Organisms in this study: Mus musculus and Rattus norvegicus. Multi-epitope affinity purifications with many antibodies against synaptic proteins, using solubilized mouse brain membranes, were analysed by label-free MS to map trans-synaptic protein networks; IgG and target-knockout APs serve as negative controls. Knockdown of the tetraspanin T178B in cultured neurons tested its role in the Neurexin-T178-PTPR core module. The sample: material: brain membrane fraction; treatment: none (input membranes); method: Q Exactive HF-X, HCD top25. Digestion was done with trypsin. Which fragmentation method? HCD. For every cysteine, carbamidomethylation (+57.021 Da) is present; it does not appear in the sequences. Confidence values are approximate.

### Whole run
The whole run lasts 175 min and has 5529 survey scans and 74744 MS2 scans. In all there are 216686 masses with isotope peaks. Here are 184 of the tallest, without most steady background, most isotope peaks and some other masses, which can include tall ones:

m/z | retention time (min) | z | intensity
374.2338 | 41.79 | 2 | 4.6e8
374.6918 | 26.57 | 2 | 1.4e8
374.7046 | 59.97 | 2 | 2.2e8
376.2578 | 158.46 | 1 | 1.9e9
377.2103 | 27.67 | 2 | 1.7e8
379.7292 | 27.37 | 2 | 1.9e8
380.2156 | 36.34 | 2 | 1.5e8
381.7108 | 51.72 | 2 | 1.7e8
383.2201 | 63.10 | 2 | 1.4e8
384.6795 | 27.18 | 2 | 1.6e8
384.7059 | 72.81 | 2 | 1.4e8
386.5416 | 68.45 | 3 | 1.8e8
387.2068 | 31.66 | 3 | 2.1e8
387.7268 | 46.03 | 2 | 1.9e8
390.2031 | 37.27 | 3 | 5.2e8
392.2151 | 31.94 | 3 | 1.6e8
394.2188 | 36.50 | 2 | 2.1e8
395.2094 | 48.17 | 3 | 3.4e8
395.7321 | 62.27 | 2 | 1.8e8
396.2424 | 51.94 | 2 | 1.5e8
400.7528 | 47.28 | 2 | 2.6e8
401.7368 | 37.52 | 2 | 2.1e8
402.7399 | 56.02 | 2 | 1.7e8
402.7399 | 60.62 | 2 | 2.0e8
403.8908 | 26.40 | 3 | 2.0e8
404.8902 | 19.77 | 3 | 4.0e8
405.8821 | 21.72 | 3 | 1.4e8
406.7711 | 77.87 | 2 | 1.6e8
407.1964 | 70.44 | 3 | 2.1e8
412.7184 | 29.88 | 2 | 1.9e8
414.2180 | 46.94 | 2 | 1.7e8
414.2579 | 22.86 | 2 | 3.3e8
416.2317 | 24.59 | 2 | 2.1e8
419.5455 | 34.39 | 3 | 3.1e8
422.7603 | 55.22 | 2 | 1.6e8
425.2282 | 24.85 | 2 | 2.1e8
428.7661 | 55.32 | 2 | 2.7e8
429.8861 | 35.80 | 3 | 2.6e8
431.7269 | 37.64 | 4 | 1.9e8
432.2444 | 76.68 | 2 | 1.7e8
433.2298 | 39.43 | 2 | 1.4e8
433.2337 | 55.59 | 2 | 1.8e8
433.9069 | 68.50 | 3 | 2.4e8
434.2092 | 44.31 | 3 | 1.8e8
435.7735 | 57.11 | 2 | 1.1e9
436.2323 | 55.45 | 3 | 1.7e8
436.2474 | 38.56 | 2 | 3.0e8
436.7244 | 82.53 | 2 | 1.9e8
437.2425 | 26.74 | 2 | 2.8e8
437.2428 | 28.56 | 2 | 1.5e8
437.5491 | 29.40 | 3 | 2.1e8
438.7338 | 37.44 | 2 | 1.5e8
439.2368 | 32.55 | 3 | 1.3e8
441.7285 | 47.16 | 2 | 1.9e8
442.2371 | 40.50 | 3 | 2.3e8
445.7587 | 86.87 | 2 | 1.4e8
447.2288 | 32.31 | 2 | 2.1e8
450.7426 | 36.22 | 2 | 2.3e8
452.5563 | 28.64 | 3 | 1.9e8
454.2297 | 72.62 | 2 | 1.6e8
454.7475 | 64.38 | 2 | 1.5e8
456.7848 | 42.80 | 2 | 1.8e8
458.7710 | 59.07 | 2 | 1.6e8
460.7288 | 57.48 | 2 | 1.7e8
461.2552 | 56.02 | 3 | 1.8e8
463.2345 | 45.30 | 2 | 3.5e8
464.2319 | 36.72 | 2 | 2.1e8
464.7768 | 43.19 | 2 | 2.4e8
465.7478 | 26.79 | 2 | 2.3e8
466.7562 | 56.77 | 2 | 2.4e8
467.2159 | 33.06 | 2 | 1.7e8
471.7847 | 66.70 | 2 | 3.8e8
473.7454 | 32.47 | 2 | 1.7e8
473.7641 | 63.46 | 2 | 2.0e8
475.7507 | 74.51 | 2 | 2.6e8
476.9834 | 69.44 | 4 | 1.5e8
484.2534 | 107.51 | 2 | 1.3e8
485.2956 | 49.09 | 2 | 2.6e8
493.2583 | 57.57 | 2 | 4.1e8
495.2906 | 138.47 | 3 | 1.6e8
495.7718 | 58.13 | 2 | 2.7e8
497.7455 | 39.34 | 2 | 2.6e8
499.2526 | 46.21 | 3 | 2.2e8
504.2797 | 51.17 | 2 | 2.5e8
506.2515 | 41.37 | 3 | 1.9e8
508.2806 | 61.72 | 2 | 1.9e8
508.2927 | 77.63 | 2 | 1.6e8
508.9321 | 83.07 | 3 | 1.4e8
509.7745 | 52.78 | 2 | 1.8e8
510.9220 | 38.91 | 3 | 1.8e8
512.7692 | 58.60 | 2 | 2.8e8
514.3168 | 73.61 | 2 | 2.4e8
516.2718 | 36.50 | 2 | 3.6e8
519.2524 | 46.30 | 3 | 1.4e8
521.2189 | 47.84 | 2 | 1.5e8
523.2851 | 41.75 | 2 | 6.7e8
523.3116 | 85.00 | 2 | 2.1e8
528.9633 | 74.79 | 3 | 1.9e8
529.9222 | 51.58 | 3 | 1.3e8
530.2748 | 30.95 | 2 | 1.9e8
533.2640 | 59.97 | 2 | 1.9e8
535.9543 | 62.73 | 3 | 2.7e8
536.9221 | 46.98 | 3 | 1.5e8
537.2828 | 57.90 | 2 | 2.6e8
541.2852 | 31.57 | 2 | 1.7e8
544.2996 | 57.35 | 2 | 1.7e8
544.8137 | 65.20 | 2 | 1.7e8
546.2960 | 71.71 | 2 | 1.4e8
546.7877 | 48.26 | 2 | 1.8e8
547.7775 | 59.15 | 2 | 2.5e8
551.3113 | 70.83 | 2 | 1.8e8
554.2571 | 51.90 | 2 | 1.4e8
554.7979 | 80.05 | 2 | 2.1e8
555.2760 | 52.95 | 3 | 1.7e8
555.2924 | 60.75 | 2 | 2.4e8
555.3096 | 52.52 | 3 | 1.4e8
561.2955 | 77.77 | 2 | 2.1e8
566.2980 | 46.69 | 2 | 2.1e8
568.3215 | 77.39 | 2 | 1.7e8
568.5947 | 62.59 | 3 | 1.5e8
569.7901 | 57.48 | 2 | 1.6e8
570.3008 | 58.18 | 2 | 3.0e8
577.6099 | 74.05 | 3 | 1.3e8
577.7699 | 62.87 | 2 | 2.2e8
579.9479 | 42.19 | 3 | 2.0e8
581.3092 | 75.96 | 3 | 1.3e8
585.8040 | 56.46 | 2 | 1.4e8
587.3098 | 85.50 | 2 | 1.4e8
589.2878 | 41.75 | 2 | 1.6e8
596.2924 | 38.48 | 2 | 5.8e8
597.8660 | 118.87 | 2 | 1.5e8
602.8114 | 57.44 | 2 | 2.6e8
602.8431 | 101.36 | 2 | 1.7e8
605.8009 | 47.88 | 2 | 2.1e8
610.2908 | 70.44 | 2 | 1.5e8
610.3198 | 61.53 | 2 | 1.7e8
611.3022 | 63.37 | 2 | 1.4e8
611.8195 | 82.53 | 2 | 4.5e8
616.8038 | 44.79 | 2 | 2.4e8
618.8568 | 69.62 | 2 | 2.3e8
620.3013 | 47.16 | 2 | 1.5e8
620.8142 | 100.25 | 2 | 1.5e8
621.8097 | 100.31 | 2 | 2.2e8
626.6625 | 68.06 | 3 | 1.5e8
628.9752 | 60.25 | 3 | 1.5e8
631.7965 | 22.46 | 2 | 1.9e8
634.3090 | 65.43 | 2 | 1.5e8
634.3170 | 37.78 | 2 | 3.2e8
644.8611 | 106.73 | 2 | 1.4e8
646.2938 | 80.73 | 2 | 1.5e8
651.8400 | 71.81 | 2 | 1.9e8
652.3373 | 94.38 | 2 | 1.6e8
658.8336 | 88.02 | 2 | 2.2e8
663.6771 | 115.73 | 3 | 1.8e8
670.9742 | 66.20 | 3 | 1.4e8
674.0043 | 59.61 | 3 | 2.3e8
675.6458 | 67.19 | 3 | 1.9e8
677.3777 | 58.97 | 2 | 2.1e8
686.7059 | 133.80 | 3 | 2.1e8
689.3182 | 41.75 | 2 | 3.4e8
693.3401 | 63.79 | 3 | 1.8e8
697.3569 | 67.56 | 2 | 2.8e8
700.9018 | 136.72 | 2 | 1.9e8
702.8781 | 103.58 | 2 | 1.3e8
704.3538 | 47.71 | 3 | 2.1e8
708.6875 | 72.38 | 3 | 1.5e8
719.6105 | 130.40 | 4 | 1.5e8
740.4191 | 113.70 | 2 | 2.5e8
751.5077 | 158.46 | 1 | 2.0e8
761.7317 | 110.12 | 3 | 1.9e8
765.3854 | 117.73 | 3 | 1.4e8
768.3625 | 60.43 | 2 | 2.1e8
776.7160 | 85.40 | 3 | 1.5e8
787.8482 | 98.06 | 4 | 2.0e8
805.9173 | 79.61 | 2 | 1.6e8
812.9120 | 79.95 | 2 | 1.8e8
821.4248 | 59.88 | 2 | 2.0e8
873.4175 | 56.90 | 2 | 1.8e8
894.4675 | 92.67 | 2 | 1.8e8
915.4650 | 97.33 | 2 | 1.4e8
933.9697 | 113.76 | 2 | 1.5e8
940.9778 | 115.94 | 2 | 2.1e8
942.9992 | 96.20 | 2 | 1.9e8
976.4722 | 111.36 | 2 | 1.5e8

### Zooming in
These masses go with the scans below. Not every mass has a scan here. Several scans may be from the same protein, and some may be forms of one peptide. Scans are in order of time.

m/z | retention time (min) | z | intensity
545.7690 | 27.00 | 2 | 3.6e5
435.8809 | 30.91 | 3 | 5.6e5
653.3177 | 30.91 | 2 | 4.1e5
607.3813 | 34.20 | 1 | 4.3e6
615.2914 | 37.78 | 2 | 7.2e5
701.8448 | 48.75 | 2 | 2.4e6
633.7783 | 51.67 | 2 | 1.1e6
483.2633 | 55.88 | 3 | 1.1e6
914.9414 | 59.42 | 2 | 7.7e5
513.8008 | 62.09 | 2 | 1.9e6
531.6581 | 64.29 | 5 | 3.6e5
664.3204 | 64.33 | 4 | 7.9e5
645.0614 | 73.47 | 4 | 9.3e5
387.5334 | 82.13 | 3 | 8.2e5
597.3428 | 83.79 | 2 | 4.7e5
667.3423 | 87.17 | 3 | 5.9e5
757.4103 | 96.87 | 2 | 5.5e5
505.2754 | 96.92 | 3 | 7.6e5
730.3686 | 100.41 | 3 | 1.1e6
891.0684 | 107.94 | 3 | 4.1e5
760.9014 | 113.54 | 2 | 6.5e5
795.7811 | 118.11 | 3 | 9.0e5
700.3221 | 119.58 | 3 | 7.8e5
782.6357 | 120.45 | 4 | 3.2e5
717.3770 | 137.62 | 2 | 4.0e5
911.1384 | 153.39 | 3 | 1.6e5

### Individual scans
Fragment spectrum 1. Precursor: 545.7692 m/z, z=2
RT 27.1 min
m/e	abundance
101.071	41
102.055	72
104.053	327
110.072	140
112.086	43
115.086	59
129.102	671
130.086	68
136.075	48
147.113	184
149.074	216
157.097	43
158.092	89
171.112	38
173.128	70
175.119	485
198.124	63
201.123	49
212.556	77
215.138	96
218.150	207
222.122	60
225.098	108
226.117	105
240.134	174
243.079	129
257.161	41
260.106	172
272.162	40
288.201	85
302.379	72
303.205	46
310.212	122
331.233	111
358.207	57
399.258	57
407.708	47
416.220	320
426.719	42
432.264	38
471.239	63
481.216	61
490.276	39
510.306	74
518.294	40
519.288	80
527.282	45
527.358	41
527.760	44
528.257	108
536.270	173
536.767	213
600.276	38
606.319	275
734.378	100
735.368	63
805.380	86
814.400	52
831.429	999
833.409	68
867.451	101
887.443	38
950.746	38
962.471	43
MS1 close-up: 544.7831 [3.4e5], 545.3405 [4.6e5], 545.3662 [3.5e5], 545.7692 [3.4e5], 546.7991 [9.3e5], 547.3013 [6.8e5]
Rank 1: MQPQSSGSLR [99%]
Fragment annotation: y8 (831.429), y1 (175.119), Imm-M (104.053), y8(2+) (416.220), y6 (606.319), precursor-H2O(2+) (536.767), b2 (260.106), b2-NH3 (243.079), int. QP (226.117), y7 (734.378), y1-NH3 (158.092), y2 (288.201), y5 (519.288), int. SL-CO (173.128), y9-H2O(2+) (471.239), int. QP-CO (198.124), y3-NH3 (358.207), y8-NH3 (814.400), int. SL (201.123), y8-NH3(2+) (407.708), Imm-R-NH3 (112.086), Imm-Q (101.071)

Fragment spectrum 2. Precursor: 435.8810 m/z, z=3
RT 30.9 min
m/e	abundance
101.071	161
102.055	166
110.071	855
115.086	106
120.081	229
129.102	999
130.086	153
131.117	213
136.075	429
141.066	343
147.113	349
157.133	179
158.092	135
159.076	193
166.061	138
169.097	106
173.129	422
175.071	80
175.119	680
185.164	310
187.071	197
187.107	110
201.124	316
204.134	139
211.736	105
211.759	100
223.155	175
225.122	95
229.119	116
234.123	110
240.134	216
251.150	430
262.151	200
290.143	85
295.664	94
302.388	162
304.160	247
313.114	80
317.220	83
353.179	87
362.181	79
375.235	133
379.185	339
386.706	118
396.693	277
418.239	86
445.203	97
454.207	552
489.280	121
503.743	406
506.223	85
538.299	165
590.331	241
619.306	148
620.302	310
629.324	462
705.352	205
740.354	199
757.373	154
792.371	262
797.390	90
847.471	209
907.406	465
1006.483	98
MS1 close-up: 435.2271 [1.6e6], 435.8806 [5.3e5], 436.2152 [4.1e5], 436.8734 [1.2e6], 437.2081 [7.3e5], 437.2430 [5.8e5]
Rank 1: ADIVDSDTAKDR [99%]
Fragment annotation: y1 (175.119), y8(2+) (454.207), y8 (907.406), y9(2+) (503.743), y7(2+) (396.693), y7 (792.371), y5 (590.331), y6 (705.352), b2 (187.071), a2 (159.076), y1-NH3 (158.092), y4 (489.280), y9 (1006.483), y8-H2O(2+) (445.203), y5(2+) (295.664), y6(2+) (353.179), y3 (418.239), y2 (290.143)

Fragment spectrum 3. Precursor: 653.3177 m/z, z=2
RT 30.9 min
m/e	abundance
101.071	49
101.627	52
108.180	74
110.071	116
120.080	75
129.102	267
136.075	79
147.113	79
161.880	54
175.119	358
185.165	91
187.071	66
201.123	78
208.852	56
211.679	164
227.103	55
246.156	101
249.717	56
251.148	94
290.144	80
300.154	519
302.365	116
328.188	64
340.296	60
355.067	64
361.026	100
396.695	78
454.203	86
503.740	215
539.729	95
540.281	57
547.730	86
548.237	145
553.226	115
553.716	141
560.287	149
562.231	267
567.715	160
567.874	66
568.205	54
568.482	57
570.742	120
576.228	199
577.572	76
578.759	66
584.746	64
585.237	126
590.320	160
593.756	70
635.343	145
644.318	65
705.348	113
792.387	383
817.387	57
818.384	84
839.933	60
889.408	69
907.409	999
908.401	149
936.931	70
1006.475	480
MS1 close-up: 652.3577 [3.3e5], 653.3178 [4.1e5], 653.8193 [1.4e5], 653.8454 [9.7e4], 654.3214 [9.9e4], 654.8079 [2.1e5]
The same neutral mass as scan 2, in a different charge state and at about the same time. The peaks in common include that scan's y5, y6, y7, y7(2+), y8, y8(2+), y9 and y9(2+).
Rank 1: ADIVDSDTAKDR [99%]
Fragment annotation: y8 (907.409), b3 (300.154), y9 (1006.475), y7 (792.387), y1 (175.119), y9(2+) (503.740), y5 (590.320), y8 iso1 (908.401), y10(2+) (560.287), y6 (705.348), y8(2+) (454.203), y2 (290.144), y7(2+) (396.695), y8-H2O (889.408), b2 (187.071), precursor-H2O(2+) (644.318), int. DIV (328.188)

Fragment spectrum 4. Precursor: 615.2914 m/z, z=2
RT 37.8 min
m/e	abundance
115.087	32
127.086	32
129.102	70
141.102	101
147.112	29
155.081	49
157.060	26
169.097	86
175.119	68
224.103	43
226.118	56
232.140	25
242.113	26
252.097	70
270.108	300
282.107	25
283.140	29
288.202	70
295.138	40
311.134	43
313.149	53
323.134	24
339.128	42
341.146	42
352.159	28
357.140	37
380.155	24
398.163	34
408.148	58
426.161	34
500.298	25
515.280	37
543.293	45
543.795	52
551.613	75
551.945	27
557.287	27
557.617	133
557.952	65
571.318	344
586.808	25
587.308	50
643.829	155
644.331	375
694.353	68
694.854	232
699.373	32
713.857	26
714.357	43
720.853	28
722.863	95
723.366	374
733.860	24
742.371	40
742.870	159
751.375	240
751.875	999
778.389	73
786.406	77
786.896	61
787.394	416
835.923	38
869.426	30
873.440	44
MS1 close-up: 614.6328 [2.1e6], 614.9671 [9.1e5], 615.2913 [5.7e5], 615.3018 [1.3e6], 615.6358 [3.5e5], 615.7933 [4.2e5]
Rank 1: (pyro)-QGTSSSQPGELR [99%]
Fragment annotation: y5 (571.318), b3 (270.108), y7 (786.406), y2 (288.202), b3-H2O (252.097), y1 (175.119), y8 (873.440), b4-H2O (339.128), b4 (357.140), b5-H2O (426.161), y6 (699.373), a3 (242.113)

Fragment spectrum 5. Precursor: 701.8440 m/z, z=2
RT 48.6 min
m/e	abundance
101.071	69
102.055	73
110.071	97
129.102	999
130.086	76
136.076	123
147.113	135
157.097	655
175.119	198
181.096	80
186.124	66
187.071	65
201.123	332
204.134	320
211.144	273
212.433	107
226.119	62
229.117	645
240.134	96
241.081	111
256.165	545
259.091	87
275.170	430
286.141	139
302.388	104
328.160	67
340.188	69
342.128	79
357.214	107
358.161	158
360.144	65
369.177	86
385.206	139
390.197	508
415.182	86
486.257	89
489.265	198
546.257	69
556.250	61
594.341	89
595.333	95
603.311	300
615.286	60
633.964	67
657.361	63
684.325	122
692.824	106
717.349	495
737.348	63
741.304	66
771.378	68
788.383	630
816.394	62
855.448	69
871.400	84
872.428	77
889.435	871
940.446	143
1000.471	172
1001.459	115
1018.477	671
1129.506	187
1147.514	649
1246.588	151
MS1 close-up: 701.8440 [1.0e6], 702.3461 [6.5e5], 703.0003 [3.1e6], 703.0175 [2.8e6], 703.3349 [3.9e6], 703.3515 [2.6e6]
Rank 1: GVVEETANNVDAGK [99%]
Fragment annotation: a2 (129.102), y9 (889.435), y10 (1018.477), b2 (157.097), y11 (1147.514), int. VE (229.117), y8 (788.383), b3 (256.165), y4 (390.197), y7 (717.349), y3 (275.170), int. VE-CO (201.123), y2 (204.134), y6 (603.311), y5 (489.265), y11-H2O (1129.506), y10-H2O (1000.471), int. VEE (358.161), y12 (1246.588), b4 (385.206), int. VDA (286.141), y1 (147.113), y10-NH3 (1001.459), int. EE-H2O (241.081), a4 (357.214), int. EE (259.091), int. EET-H2O (342.128), y1-NH3 (130.086), Imm-E (102.055), int. NNV (328.160), y2-H2O (186.124), int. DA (187.071), int. EET (360.144)

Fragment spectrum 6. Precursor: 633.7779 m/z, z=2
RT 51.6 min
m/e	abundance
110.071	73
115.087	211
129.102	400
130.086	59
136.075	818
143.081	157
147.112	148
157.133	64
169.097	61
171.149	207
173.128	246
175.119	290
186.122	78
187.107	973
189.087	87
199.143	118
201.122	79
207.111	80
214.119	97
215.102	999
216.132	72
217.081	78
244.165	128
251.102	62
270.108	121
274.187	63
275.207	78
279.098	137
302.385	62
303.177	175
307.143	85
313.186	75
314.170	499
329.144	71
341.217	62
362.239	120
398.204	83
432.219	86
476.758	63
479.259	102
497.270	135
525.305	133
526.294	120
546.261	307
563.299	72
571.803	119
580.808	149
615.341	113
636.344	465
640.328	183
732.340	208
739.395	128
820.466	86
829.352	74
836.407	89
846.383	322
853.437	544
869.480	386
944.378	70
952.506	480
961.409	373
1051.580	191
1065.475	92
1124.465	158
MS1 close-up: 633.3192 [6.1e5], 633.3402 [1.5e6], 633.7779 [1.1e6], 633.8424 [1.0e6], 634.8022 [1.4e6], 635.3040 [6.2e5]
Rank 1: AAYDNWNEQR [99%]
Fragment annotation: Imm-Y (136.075), y7 (961.409), y6 (846.383), y4 (546.261), y1 (175.119), a2 (115.087), y5 (732.340), y2 (303.177), y8 (1124.465), b2 (143.081), y3 (432.219), y6-NH3 (829.352), y7-NH3 (944.378)

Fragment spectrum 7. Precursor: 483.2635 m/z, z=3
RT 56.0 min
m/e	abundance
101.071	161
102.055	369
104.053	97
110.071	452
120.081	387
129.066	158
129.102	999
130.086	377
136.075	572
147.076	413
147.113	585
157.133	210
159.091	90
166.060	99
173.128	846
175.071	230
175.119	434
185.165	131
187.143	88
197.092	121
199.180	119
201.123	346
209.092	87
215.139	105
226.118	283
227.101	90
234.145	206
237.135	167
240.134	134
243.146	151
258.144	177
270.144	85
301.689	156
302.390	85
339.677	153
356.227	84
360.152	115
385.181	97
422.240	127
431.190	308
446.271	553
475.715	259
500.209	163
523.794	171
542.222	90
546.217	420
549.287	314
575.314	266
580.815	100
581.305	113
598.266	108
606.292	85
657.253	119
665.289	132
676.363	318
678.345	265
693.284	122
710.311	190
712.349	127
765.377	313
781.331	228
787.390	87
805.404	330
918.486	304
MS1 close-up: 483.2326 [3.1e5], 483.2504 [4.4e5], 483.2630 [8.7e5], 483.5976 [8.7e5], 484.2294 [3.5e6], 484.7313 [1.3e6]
Rank 1: SSLNKLETEGTLR [99%]
Fragment annotation: y4 (446.271), y1 (175.119), a2 (147.076), Imm-E (102.055), y7 (805.404), y6 (676.363), y8 (918.486), y5 (575.314), b2 (175.071), y9(2+) (523.794), y7-H2O (787.390), b3-H2O (270.144), int. LNK (356.227)

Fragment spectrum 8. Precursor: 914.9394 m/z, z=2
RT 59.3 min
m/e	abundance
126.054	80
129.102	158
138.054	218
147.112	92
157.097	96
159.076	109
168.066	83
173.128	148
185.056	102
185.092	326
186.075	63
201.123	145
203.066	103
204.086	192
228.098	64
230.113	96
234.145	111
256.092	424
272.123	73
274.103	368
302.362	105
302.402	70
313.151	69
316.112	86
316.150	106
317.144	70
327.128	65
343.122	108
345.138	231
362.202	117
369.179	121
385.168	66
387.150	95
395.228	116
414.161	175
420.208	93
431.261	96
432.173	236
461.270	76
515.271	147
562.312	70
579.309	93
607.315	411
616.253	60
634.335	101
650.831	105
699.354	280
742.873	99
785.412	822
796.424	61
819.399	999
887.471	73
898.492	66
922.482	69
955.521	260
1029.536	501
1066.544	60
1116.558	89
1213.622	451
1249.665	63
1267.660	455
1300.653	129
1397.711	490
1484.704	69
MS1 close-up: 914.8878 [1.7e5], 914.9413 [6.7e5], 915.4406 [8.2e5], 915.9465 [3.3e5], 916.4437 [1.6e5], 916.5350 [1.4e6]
Rank 1: DSAASPSPSPLPCTVQSK [99%]
Fragment annotation: y7 (819.399), y9 (1029.536), y13 (1397.711), y11 (1213.622), b3-H2O (256.092), y11(2+) (607.315), b3 (274.103), int. SP (185.092), y13(2+) (699.354), b5 (432.173), b4 (345.138), b5-H2O (414.161), y1-H2O (129.102), int. TV-CO (173.128), y9(2+) (515.271), int. TV (201.123), y12 (1300.653), int. SPSP (369.179), y3 (362.202), int. PSPL (395.228), y2 (234.145), int. SA (159.076), y12(2+) (650.831), b2 (203.066), b2-H2O (185.056), y14(2+) (742.873), int. SAA (230.113), int. SP-CO (157.097), int. PSPSPL (579.309), y1 (147.112), y10 (1116.558), y4 (461.270), int. SPS (272.123), a4 (317.144), y5 (562.312), b4-H2O (327.128), b7 (616.253)

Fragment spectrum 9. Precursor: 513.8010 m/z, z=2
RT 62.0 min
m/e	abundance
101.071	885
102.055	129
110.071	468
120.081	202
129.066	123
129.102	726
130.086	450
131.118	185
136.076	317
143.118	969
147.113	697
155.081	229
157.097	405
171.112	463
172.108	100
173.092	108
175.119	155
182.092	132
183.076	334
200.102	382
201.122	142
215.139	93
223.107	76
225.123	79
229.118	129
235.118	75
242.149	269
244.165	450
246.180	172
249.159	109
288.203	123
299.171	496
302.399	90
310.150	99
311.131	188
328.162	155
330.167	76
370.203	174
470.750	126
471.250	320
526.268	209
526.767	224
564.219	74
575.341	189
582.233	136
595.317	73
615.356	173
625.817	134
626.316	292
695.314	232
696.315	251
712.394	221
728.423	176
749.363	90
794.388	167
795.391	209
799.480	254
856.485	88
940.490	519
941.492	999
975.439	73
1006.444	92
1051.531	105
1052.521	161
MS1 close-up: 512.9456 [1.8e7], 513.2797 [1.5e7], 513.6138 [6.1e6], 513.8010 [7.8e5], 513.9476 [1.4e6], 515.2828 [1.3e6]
Rank 1: GLQANVSIPK [99%]
Fragment annotation: a2 (143.118), Imm-Q (101.071), y1-H2O (129.102), y1 (147.113), b3 (299.171), b2 (171.112), y2 (244.165), y1-NH3 (130.086), y7 (728.423), b4 (370.203), y8 (856.485)

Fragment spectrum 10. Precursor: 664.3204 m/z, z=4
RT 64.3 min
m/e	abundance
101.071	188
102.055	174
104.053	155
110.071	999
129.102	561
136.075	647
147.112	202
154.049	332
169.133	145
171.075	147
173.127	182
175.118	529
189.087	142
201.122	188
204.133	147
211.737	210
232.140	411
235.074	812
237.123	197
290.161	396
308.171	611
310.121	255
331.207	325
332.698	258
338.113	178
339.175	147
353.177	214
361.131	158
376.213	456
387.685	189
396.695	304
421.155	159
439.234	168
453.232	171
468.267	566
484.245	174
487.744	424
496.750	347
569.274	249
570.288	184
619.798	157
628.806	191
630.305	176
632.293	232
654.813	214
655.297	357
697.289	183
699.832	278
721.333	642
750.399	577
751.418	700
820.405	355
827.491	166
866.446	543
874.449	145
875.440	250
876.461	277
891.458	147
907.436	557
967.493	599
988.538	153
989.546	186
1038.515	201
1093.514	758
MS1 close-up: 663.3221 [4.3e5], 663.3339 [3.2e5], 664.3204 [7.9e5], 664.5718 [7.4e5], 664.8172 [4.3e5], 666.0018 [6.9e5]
Rank 1: GIHPYHSLSYTSGDTATDSPVHVGR [99%]
Fragment annotation: Imm-H (110.071), y7 (751.418), Imm-Y (136.075), b3 (308.171), y9 (967.493), y4 (468.267), y8 (866.446), y1 (175.118), y7(2+) (376.213), b9-H2O(2+) (487.744), y2 (232.140), b3-H2O (290.161), b9(2+) (496.750), y3 (331.207), b7(2+) (396.695), y14(2+) (699.832), y6(2+) (332.698), b10-H2O(2+) (569.274), b6(2+) (353.177), b11(2+) (628.806), b7-H2O(2+) (387.685), int. SL (201.122), y11(2+) (570.288), int. SL-CO (173.127), b8(2+) (453.232), int. TSGD (361.131), b11-H2O(2+) (619.798), int. TS-H2O (171.075), int. TS (189.087)

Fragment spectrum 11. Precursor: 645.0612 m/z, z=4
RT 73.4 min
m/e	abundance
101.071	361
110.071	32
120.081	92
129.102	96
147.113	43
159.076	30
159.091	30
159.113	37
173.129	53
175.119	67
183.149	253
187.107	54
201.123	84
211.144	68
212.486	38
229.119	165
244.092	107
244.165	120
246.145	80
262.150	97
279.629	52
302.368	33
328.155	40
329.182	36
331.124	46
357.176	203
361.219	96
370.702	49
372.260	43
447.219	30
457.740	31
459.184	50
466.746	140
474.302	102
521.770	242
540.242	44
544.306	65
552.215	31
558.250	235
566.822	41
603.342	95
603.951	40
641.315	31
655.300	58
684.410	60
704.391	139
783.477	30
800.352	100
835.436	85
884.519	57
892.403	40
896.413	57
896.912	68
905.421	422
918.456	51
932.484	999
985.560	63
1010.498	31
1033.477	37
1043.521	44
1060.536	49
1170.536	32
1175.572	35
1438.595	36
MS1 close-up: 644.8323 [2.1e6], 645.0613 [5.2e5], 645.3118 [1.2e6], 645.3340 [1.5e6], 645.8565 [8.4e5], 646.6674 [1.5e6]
Rank 1: VSGGEQPIPLWNEHDGTTDGDKPK [99%]
Fragment annotation: y16(2+) (905.421), Imm-Q (101.071), b6 (558.250), y2 (244.165), int. GGE (244.092), y14(2+) (800.352), y1-H2O (129.102), y16-NH3(2+) (896.912), y5 (544.306), b7 (655.300), y16-H2O(2+) (896.413), b2 (187.107), y9 (918.456), int. SGGE (331.124), b6-H2O (540.242), y1 (147.113), y3 (372.260), y16(3+) (603.951), a2 (159.113), y10 (1033.477), y11 (1170.536), Imm-H (110.071), y18(2+) (1010.498), Imm-W (159.091)
Probably mixed in: SAFTTVLTVSHK (2+), giving b2 (159.076), y6 (684.410), y7 (783.477), y8 (884.519), y9 (985.560)

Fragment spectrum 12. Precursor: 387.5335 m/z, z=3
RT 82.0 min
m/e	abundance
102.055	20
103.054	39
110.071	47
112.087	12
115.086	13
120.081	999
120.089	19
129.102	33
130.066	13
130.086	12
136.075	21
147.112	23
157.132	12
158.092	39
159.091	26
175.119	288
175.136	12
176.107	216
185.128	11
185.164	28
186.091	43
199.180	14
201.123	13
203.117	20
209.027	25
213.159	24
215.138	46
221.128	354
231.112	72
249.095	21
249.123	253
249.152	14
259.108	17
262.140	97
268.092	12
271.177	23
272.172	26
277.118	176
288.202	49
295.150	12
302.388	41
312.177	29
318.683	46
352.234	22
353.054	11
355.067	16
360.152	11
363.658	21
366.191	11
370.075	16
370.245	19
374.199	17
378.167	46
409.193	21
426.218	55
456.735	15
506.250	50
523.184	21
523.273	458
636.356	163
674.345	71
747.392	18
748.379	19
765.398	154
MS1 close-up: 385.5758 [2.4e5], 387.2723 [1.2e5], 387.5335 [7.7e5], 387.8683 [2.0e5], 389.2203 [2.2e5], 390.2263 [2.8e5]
Rank 1: FTFELPNHR [99%]
Fragment annotation: Imm-F (120.081), y4 (523.273), a2 (221.128), y1 (175.119), b2 (249.123), int. FE (277.118), y5 (636.356), y6 (765.398), y4(2+) (262.140), b2-H2O (231.112), y3 (426.218), y4-NH3 (506.250), Imm-H (110.071), int. TFE (378.167), y5(2+) (318.683), y1-NH3 (158.092), y2 (312.177), y3-NH3 (409.193), Imm-E (102.055), y6-NH3 (748.379), y6-H2O (747.392), int. FE-H2O (259.108), y6-H2O(2+) (374.199), y7(2+) (456.735), Imm-R-NH3 (112.087), y2-NH3 (295.150), int. TFE-H2O (360.152)

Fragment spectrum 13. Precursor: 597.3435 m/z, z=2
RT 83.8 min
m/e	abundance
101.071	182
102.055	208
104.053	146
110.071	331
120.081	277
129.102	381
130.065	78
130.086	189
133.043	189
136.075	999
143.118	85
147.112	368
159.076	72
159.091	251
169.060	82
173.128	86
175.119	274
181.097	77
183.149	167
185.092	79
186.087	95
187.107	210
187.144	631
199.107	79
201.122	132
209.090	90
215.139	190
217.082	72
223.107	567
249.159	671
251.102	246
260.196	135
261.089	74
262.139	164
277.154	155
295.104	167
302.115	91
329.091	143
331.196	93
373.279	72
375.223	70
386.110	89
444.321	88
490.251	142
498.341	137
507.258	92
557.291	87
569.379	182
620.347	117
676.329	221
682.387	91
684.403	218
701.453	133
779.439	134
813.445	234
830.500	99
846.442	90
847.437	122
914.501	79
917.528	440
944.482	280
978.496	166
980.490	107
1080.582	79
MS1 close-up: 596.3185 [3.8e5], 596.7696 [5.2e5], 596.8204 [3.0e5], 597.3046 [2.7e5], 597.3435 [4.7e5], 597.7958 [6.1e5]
Rank 1: LYSEASVALLK [99%]
Fragment annotation: Imm-Y (136.075), a2 (249.159), y9 (917.528), y1-H2O (129.102), y1 (147.112), Imm-E (102.055), y1-NH3 (130.086), b2 (277.154), y2 (260.196), y7 (701.453), y8 (830.500), y4 (444.321), y10 (1080.582), y3 (373.279)
Probably mixed in: EGCGIWDIDK (2+), giving y2 (262.139), y3 (375.223), y4 (490.251), y5 (676.329), y7 (846.442)

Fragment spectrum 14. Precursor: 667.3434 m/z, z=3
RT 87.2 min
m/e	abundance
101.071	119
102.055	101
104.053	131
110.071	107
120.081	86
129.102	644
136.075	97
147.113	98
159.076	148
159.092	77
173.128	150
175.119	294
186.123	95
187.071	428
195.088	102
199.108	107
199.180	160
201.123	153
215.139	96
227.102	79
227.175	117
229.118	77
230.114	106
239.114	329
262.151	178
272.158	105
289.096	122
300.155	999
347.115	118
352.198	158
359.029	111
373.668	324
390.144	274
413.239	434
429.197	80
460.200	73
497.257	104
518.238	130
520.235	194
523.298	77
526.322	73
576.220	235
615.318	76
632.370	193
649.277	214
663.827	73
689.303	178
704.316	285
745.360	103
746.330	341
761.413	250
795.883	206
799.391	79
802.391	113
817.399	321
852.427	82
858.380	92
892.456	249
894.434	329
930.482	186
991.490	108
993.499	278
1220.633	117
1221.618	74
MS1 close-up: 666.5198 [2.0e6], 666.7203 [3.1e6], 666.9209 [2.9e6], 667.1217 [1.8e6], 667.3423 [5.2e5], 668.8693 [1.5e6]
Rank 1: THLEADIGGLTMESELKR [99%]
Fragment annotation: int. ADI (300.155), b2 (239.114), b9 (894.434), y1 (175.119), y8 (993.499), y6 (761.413), y7 (892.456), y5 (632.370), b3 (352.198), Imm-M (104.053), y11 (1220.633), Imm-H (110.071), int. GLT (272.158), y8(2+) (497.257), Imm-E (102.055), int. LEAD (429.197), y11 iso1 (1221.618)

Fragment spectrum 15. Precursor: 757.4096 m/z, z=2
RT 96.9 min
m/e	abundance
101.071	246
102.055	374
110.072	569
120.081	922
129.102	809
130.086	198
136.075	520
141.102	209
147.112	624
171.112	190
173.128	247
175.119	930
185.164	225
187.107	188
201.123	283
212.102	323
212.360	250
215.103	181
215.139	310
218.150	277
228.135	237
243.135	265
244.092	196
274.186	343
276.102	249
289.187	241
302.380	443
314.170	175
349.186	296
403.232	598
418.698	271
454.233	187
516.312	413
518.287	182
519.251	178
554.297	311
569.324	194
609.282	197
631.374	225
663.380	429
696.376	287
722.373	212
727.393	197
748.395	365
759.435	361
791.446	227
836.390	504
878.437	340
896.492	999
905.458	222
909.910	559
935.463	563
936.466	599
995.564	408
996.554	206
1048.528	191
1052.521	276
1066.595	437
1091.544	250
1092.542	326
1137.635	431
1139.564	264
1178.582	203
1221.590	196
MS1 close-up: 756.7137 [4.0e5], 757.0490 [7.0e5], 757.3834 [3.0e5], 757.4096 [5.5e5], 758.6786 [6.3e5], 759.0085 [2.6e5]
Rank 1: ATGFAAVHQLLTER [99%]
Fragment annotation: y7 (896.492), y1 (175.119), Imm-F (120.081), Imm-H (110.072), y9 (1066.595), y10 (1137.635), y8 (995.564), Imm-E (102.055), precursor-H2O(2+) (748.395), y6 (759.435), b3-H2O (212.102), Imm-Q (101.071), y5 (631.374), y8 iso1 (996.554), y10(2+) (569.324), y4 (518.287), b6 (519.251)

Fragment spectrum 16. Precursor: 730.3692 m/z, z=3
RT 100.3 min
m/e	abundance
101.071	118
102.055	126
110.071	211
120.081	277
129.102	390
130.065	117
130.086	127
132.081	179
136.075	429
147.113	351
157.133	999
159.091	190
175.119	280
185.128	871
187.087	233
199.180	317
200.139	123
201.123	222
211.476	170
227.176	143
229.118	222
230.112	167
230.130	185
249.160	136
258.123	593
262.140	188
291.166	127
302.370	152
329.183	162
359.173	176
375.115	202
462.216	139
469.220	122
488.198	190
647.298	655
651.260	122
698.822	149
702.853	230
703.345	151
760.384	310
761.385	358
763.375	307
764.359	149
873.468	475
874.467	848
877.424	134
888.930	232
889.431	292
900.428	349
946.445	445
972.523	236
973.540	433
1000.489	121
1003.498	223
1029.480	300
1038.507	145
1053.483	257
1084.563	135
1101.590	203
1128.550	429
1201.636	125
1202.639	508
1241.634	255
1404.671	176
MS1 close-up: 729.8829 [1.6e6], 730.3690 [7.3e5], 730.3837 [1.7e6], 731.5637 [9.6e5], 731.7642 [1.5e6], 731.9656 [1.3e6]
Rank 1: LAIDGSDIYIVEHGCATNIK [99%]
Fragment annotation: a2 (157.133), b2 (185.128), y17(2+) (946.445), y10 (1128.550), Imm-Y (136.075), y1-H2O (129.102), y1 (147.113), y8 (900.428), y7 (763.375), y9 (1029.480), y16(2+) iso1 (889.431), y11 (1241.634), y16(2+) (888.930), y12(2+) (702.853), Imm-H (110.071), int. DGSD (375.115), y12 (1404.671), int. TNI (329.183), y12(2+) iso1 (703.345), y19(2+) (1038.507), y1-NH3 (130.086), Imm-E (102.055)
Probably mixed in: AWTQVLLGQAEDK (2+), giving b2 (258.123), y2 (262.140), b3 (359.173), y4 (462.216), y6 (647.298), y7 (760.384), y8 (873.468), y9 (972.523), y11 (1201.636)

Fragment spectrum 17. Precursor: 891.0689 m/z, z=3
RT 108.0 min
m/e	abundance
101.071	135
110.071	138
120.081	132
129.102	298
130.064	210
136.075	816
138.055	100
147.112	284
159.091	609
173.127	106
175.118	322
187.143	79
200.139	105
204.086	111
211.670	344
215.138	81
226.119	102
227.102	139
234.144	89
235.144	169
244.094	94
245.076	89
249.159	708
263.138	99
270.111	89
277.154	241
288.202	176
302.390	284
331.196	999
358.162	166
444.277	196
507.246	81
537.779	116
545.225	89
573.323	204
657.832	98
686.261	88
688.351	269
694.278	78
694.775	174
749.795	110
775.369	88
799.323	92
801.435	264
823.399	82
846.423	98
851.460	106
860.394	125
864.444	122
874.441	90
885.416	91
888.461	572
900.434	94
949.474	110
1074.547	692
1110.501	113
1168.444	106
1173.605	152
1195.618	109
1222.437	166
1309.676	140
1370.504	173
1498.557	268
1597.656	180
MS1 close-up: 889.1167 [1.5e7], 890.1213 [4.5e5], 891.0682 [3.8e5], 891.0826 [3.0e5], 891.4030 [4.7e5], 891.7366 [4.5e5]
Rank 1: YIMEEHDSYSDQVWSIDELPSK [99%]
Fragment annotation: y3 (331.196), Imm-Y (136.075), a2 (249.159), y9 (1074.547), Imm-W (159.091), y8 (888.461), y1-H2O (129.102), y1 (147.112), y6 (688.351), b12 (1498.557), y7 (801.435), b2 (277.154), y5 (573.323), y4 (444.277), b13 (1597.656), b11 (1370.504), int. IDE (358.162), y10 (1173.605), Imm-H (110.071), Imm-Q (101.071), y9(2+) (537.779), b12(2+) (749.795), b9 (1168.444), int. DQ (244.094), b13(2+) (799.323), int. DE (245.076), y2 (234.144)

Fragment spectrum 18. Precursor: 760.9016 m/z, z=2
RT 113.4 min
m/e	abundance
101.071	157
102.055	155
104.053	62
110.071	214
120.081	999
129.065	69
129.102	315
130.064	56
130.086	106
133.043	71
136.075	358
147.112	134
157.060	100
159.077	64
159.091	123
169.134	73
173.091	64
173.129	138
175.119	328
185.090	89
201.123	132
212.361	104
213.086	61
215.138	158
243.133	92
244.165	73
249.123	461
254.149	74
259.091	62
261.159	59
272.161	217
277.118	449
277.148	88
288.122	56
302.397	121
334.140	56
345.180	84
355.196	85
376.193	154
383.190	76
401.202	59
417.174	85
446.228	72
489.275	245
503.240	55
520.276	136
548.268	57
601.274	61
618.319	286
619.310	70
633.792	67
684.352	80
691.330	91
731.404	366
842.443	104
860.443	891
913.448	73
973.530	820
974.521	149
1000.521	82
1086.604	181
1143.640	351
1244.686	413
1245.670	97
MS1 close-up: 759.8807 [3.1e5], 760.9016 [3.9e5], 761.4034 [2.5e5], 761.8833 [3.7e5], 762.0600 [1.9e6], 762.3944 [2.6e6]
Rank 1: FETGLIELELSNR [99%]
Fragment annotation: Imm-F (120.081), y7 (860.443), y8 (973.530), a2 (249.123), b2 (277.118), y11 (1244.686), y6 (731.404), y10 (1143.640), y1 (175.119), y5 (618.319), y4 (489.275), int. TGL (272.161), y9 (1086.604), int. IE-CO (215.138), Imm-E (102.055), y3 (376.193), y8 iso1 (974.521), int. LS-CO (173.129), a5 (520.276), int. LS (201.123), y7-H2O (842.443), y11 iso1 (1245.670), int. IE (243.133), b4-H2O (417.174), int. TGL-H2O (254.149), int. TG (159.077), int. ETGL (401.202), b5 (548.268), int. ETG (288.122)

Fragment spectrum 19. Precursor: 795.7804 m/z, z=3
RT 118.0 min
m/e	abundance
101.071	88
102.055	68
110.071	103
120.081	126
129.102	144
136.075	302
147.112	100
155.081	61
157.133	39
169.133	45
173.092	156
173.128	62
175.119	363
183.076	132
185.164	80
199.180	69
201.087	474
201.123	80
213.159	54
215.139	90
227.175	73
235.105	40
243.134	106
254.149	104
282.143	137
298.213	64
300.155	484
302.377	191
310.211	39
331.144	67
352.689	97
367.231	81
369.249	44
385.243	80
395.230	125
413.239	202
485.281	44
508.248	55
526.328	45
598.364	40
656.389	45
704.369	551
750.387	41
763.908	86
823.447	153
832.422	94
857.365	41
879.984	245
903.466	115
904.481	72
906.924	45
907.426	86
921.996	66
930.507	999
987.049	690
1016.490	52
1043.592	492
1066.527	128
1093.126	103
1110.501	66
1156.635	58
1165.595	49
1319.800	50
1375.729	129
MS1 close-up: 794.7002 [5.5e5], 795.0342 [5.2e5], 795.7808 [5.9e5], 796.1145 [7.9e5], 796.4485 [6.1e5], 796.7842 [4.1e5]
Rank 1: EAVLITLNRPIVYAQPVAFDR [99%]
Fragment annotation: y16(2+) (930.507), y17(2+) (987.049), y6 (704.369), y18(2+) (1043.592), b3 (300.155), b2 (201.087), y1 (175.119), Imm-Y (136.075), y15(2+) (879.984), b4 (413.239), a2 (173.092), y14(2+) (823.447), b3-H2O (282.143), b2-H2O (183.076), y12 (1375.729), y9 (1066.527), Imm-F (120.081), b4-H2O (395.230), y8 (903.466), y19(2+) (1093.126), y6(2+) (352.689), y7 (832.422), int. IT (215.139), Imm-Q (101.071), int. VL-CO (185.164), a4 (385.243), int. LI (227.175), y8 iso1 (904.481), int. LI-CO (199.180), a1 (102.055), y16-NH3(2+) (921.996), y4 (508.248), int. VL (213.159), b12 (1319.800), y10 (1165.595), int. TLNR (485.281), int. YA (235.105), int. PIV (310.211)

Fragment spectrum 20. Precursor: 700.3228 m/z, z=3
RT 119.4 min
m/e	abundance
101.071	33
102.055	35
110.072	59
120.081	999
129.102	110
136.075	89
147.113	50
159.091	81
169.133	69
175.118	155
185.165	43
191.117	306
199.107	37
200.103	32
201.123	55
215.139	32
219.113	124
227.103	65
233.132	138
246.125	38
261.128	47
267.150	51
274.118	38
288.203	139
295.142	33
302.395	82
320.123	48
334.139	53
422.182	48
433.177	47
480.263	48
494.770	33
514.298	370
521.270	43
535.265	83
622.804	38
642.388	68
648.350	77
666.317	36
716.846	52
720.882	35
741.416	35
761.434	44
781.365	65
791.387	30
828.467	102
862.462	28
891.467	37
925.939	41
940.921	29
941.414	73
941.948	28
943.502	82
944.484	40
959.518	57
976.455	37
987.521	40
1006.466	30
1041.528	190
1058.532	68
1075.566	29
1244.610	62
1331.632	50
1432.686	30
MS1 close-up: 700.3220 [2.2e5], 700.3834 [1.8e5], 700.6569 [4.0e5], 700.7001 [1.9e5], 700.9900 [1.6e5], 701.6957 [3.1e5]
Rank 1: FADGFETSWDDWKPEIR [99%]
Fragment annotation: Imm-F (120.081), y4 (514.298), a2 (191.117), y1 (175.118), y2 (288.203), b2 (219.113), y6 (828.467), y7 (943.502), Imm-W (159.091), y8 (1058.532), y5 (642.388), int. PE (227.103), y12(2+) (781.365), y9 (1244.610), b3 (334.139), y11(2+) (716.846), y10 (1331.632), int. DGF (320.123), int. SW (274.118), int. SW-CO (246.125), y9(2+) (622.804), int. PE-CO (199.107), y16(2+) (976.455), y10(2+) (666.317), Imm-E (102.055), y11 (1432.686), y15(2+) (940.921)

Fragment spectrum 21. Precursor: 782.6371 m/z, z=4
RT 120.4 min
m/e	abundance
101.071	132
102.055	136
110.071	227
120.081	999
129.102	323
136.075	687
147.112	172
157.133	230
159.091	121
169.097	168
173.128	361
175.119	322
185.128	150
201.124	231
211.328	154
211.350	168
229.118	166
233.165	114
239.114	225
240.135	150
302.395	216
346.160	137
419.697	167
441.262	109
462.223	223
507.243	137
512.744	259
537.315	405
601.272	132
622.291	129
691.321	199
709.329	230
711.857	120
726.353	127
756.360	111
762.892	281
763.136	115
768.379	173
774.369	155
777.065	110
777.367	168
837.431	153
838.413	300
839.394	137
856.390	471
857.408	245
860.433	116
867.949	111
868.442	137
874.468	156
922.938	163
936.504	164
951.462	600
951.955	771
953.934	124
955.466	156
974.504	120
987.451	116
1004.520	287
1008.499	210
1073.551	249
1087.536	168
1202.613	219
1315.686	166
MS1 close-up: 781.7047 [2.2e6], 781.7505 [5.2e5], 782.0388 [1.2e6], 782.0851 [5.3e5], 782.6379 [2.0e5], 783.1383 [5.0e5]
Rank 1: THPSQASFVSALGGEDEVIEHVYIVEGEK [99%]
Fragment annotation: Imm-F (120.081), y17(2+) iso1 (951.955), Imm-Y (136.075), y17(2+) (951.462), b8 (856.390), y1-H2O (129.102), b8-H2O (838.413), b10-H2O(2+) (512.744), y9 (1073.551), b17(2+) (857.408), int. EV-CO (201.124), b7 (709.329), int. AL-CO (157.133), Imm-H (110.071), b2 (239.114), y4 (462.223), y10 (1202.613), b7-H2O (691.321), y1 (147.112), b21-H2O(2+) (1087.536), b8-H2O(2+) (419.697), int. EV (229.118), y11 (1315.686), y8 (936.504), y16(2+) (922.938), b9 (955.466), y7 (837.431), int. AL (185.128), b7-H2O(2+) (346.160), b8-NH3 (839.394), Imm-E (102.055), Imm-Q (101.071), b6 (622.291), b15-H2O(2+) (726.353)

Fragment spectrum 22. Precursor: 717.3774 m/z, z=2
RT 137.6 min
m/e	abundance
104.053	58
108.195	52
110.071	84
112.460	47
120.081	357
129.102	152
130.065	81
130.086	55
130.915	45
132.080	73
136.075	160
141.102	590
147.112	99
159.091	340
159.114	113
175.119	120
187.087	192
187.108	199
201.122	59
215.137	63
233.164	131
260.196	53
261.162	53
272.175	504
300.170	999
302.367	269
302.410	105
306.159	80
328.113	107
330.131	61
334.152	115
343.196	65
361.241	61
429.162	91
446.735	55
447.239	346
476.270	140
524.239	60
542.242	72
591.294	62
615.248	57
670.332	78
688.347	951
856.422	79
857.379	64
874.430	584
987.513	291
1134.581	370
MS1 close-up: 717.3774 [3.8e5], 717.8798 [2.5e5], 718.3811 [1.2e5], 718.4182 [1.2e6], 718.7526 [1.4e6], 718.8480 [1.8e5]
Rank 1: LWFLWPDDTLK [99%]
Fragment annotation: b2 (300.170), y6 (688.347), y7 (874.430), a2 (272.175), y9 (1134.581), Imm-F (120.081), b3 (447.239), Imm-W (159.091), y8 (987.513), y1-H2O (129.102), y4 (476.270), int. FL-CO (233.164), int. WF (334.152), int. PDD (328.113), y1 (147.112), int. PDDT (429.162), int. WF-CO (306.159), y7-H2O (856.422), y6-H2O (670.332), int. PDDTL (542.242), int. TL (215.137), y5 (591.294), y3 (361.241), y1-NH3 (130.086), y2 (260.196), int. FL (261.162)

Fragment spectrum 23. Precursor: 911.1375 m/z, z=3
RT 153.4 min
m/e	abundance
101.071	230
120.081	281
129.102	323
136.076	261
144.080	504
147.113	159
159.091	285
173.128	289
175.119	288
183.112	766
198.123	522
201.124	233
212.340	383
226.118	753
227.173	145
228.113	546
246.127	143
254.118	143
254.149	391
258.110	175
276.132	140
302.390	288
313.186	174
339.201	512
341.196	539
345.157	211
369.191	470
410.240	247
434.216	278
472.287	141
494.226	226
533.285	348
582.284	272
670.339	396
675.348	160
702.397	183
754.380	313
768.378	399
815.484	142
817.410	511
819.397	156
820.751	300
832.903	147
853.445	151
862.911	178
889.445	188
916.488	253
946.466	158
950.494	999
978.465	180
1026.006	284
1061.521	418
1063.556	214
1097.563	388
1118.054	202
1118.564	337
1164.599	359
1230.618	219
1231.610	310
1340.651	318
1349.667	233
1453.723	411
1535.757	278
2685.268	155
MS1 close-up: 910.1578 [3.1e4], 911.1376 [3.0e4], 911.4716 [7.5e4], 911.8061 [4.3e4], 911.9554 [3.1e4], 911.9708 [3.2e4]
Rank 1: VTAPQLACLLEWGQTFVFHVVCR [99%]
Fragment annotation: b2-H2O (183.112), int. PQL (339.201), y6 (817.410), y17(2+) (1061.521), y12(2+) (768.378), y5 (670.339), b3-H2O (254.149), y9 (1164.599), y4 (533.285), y18(2+) iso1 (1118.564), y20(3+) (820.751), a2 (173.128), y1 (175.119), Imm-W (159.091), y16(2+) (1026.006), Imm-F (120.081), y12 (1535.757), y3 (434.216), y7 (916.488), int. APQL (410.240), b2 (201.124), y11 (1349.667), Imm-Q (101.071), y20(2+) (1230.618), y8 (1063.556), int. LAC (345.157), y18(2+) (1118.054), y14(2+) (889.445), y11(2+) (675.348), y13(2+) (832.903)
Probably mixed in: AIQFYLEFKPLLLNDLLMVLSPR (3+), giving b3 (313.186), y4 (472.287), y6 (702.397), y7 (815.484)

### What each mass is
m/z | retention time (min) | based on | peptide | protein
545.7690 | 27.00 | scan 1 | MQPQSSGSLR | Bltp1
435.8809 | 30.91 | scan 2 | ADIVDSDTAKDR | Bltp1
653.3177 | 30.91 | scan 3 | ADIVDSDTAKDR | Bltp1
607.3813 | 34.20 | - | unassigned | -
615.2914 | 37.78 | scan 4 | (pyro)-QGTSSSQPGELR | Bltp1
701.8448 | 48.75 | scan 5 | GVVEETANNVDAGK | Bltp1
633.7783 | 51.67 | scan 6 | AAYDNWNEQR | Bltp1
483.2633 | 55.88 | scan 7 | SSLNKLETEGTLR | Bltp1
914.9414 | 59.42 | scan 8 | DSAASPSPSPLPCTVQSK | Bltp1
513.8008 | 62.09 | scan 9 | GLQANVSIPK | Bltp1
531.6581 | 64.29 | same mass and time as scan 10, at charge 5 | GIHPYHSLSYTSGDTATDSPVHVGR | Bltp1
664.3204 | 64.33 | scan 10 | GIHPYHSLSYTSGDTATDSPVHVGR | Bltp1
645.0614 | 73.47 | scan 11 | VSGGEQPIPLWNEHDGTTDGDKPK | Bltp1
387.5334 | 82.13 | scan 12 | FTFELPNHR | Bltp1
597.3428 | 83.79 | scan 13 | LYSEASVALLK | Gnptab
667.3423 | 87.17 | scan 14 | THLEADIGGLTMESELKR | Bltp1
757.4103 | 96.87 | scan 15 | ATGFAAVHQLLTER | Bltp1
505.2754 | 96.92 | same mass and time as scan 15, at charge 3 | ATGFAAVHQLLTER | Bltp1
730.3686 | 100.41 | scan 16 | LAIDGSDIYIVEHGCATNIK | Bltp1
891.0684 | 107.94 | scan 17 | YIMEEHDSYSDQVWSIDELPSK | Bltp1
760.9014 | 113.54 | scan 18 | FETGLIELELSNR | Bltp1
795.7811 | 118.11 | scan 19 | EAVLITLNRPIVYAQPVAFDR | Bltp1
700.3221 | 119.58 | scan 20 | FADGFETSWDDWKPEIR | Bltp1
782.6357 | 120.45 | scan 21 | THPSQASFVSALGGEDEVIEHVYIVEGEK | Bltp1
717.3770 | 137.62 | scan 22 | LWFLWPDDTLK | Bltp1
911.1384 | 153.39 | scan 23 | VTAPQLACLLEWGQTFVFHVVCR | Bltp1

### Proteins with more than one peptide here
- Scans 1, 2, 3, 4, 5, 6, 7, 8, 9, 10, 11, 12, 14, 15, 16, 17, 18, 19, 20, 21, 22 and 23: 21 peptides of Bridge-like lipid transfer protein family member 1 (Bltp1, A2AAE1). These scans cover residues 927-949, 995-1014, 1109-1119, 1458-1486, 1719-1728, 1772-1785, 1798-1807, 2049-2061, 2255-2279, 2480-2491, 2786-2803, 3018-3026, 3058-3079, 3128-3151, 3178-3190, 3260-3280, 3290-3299, 3394-3410, 3521-3532, 3757-3770 and 3918-3935 of its 5005 residues.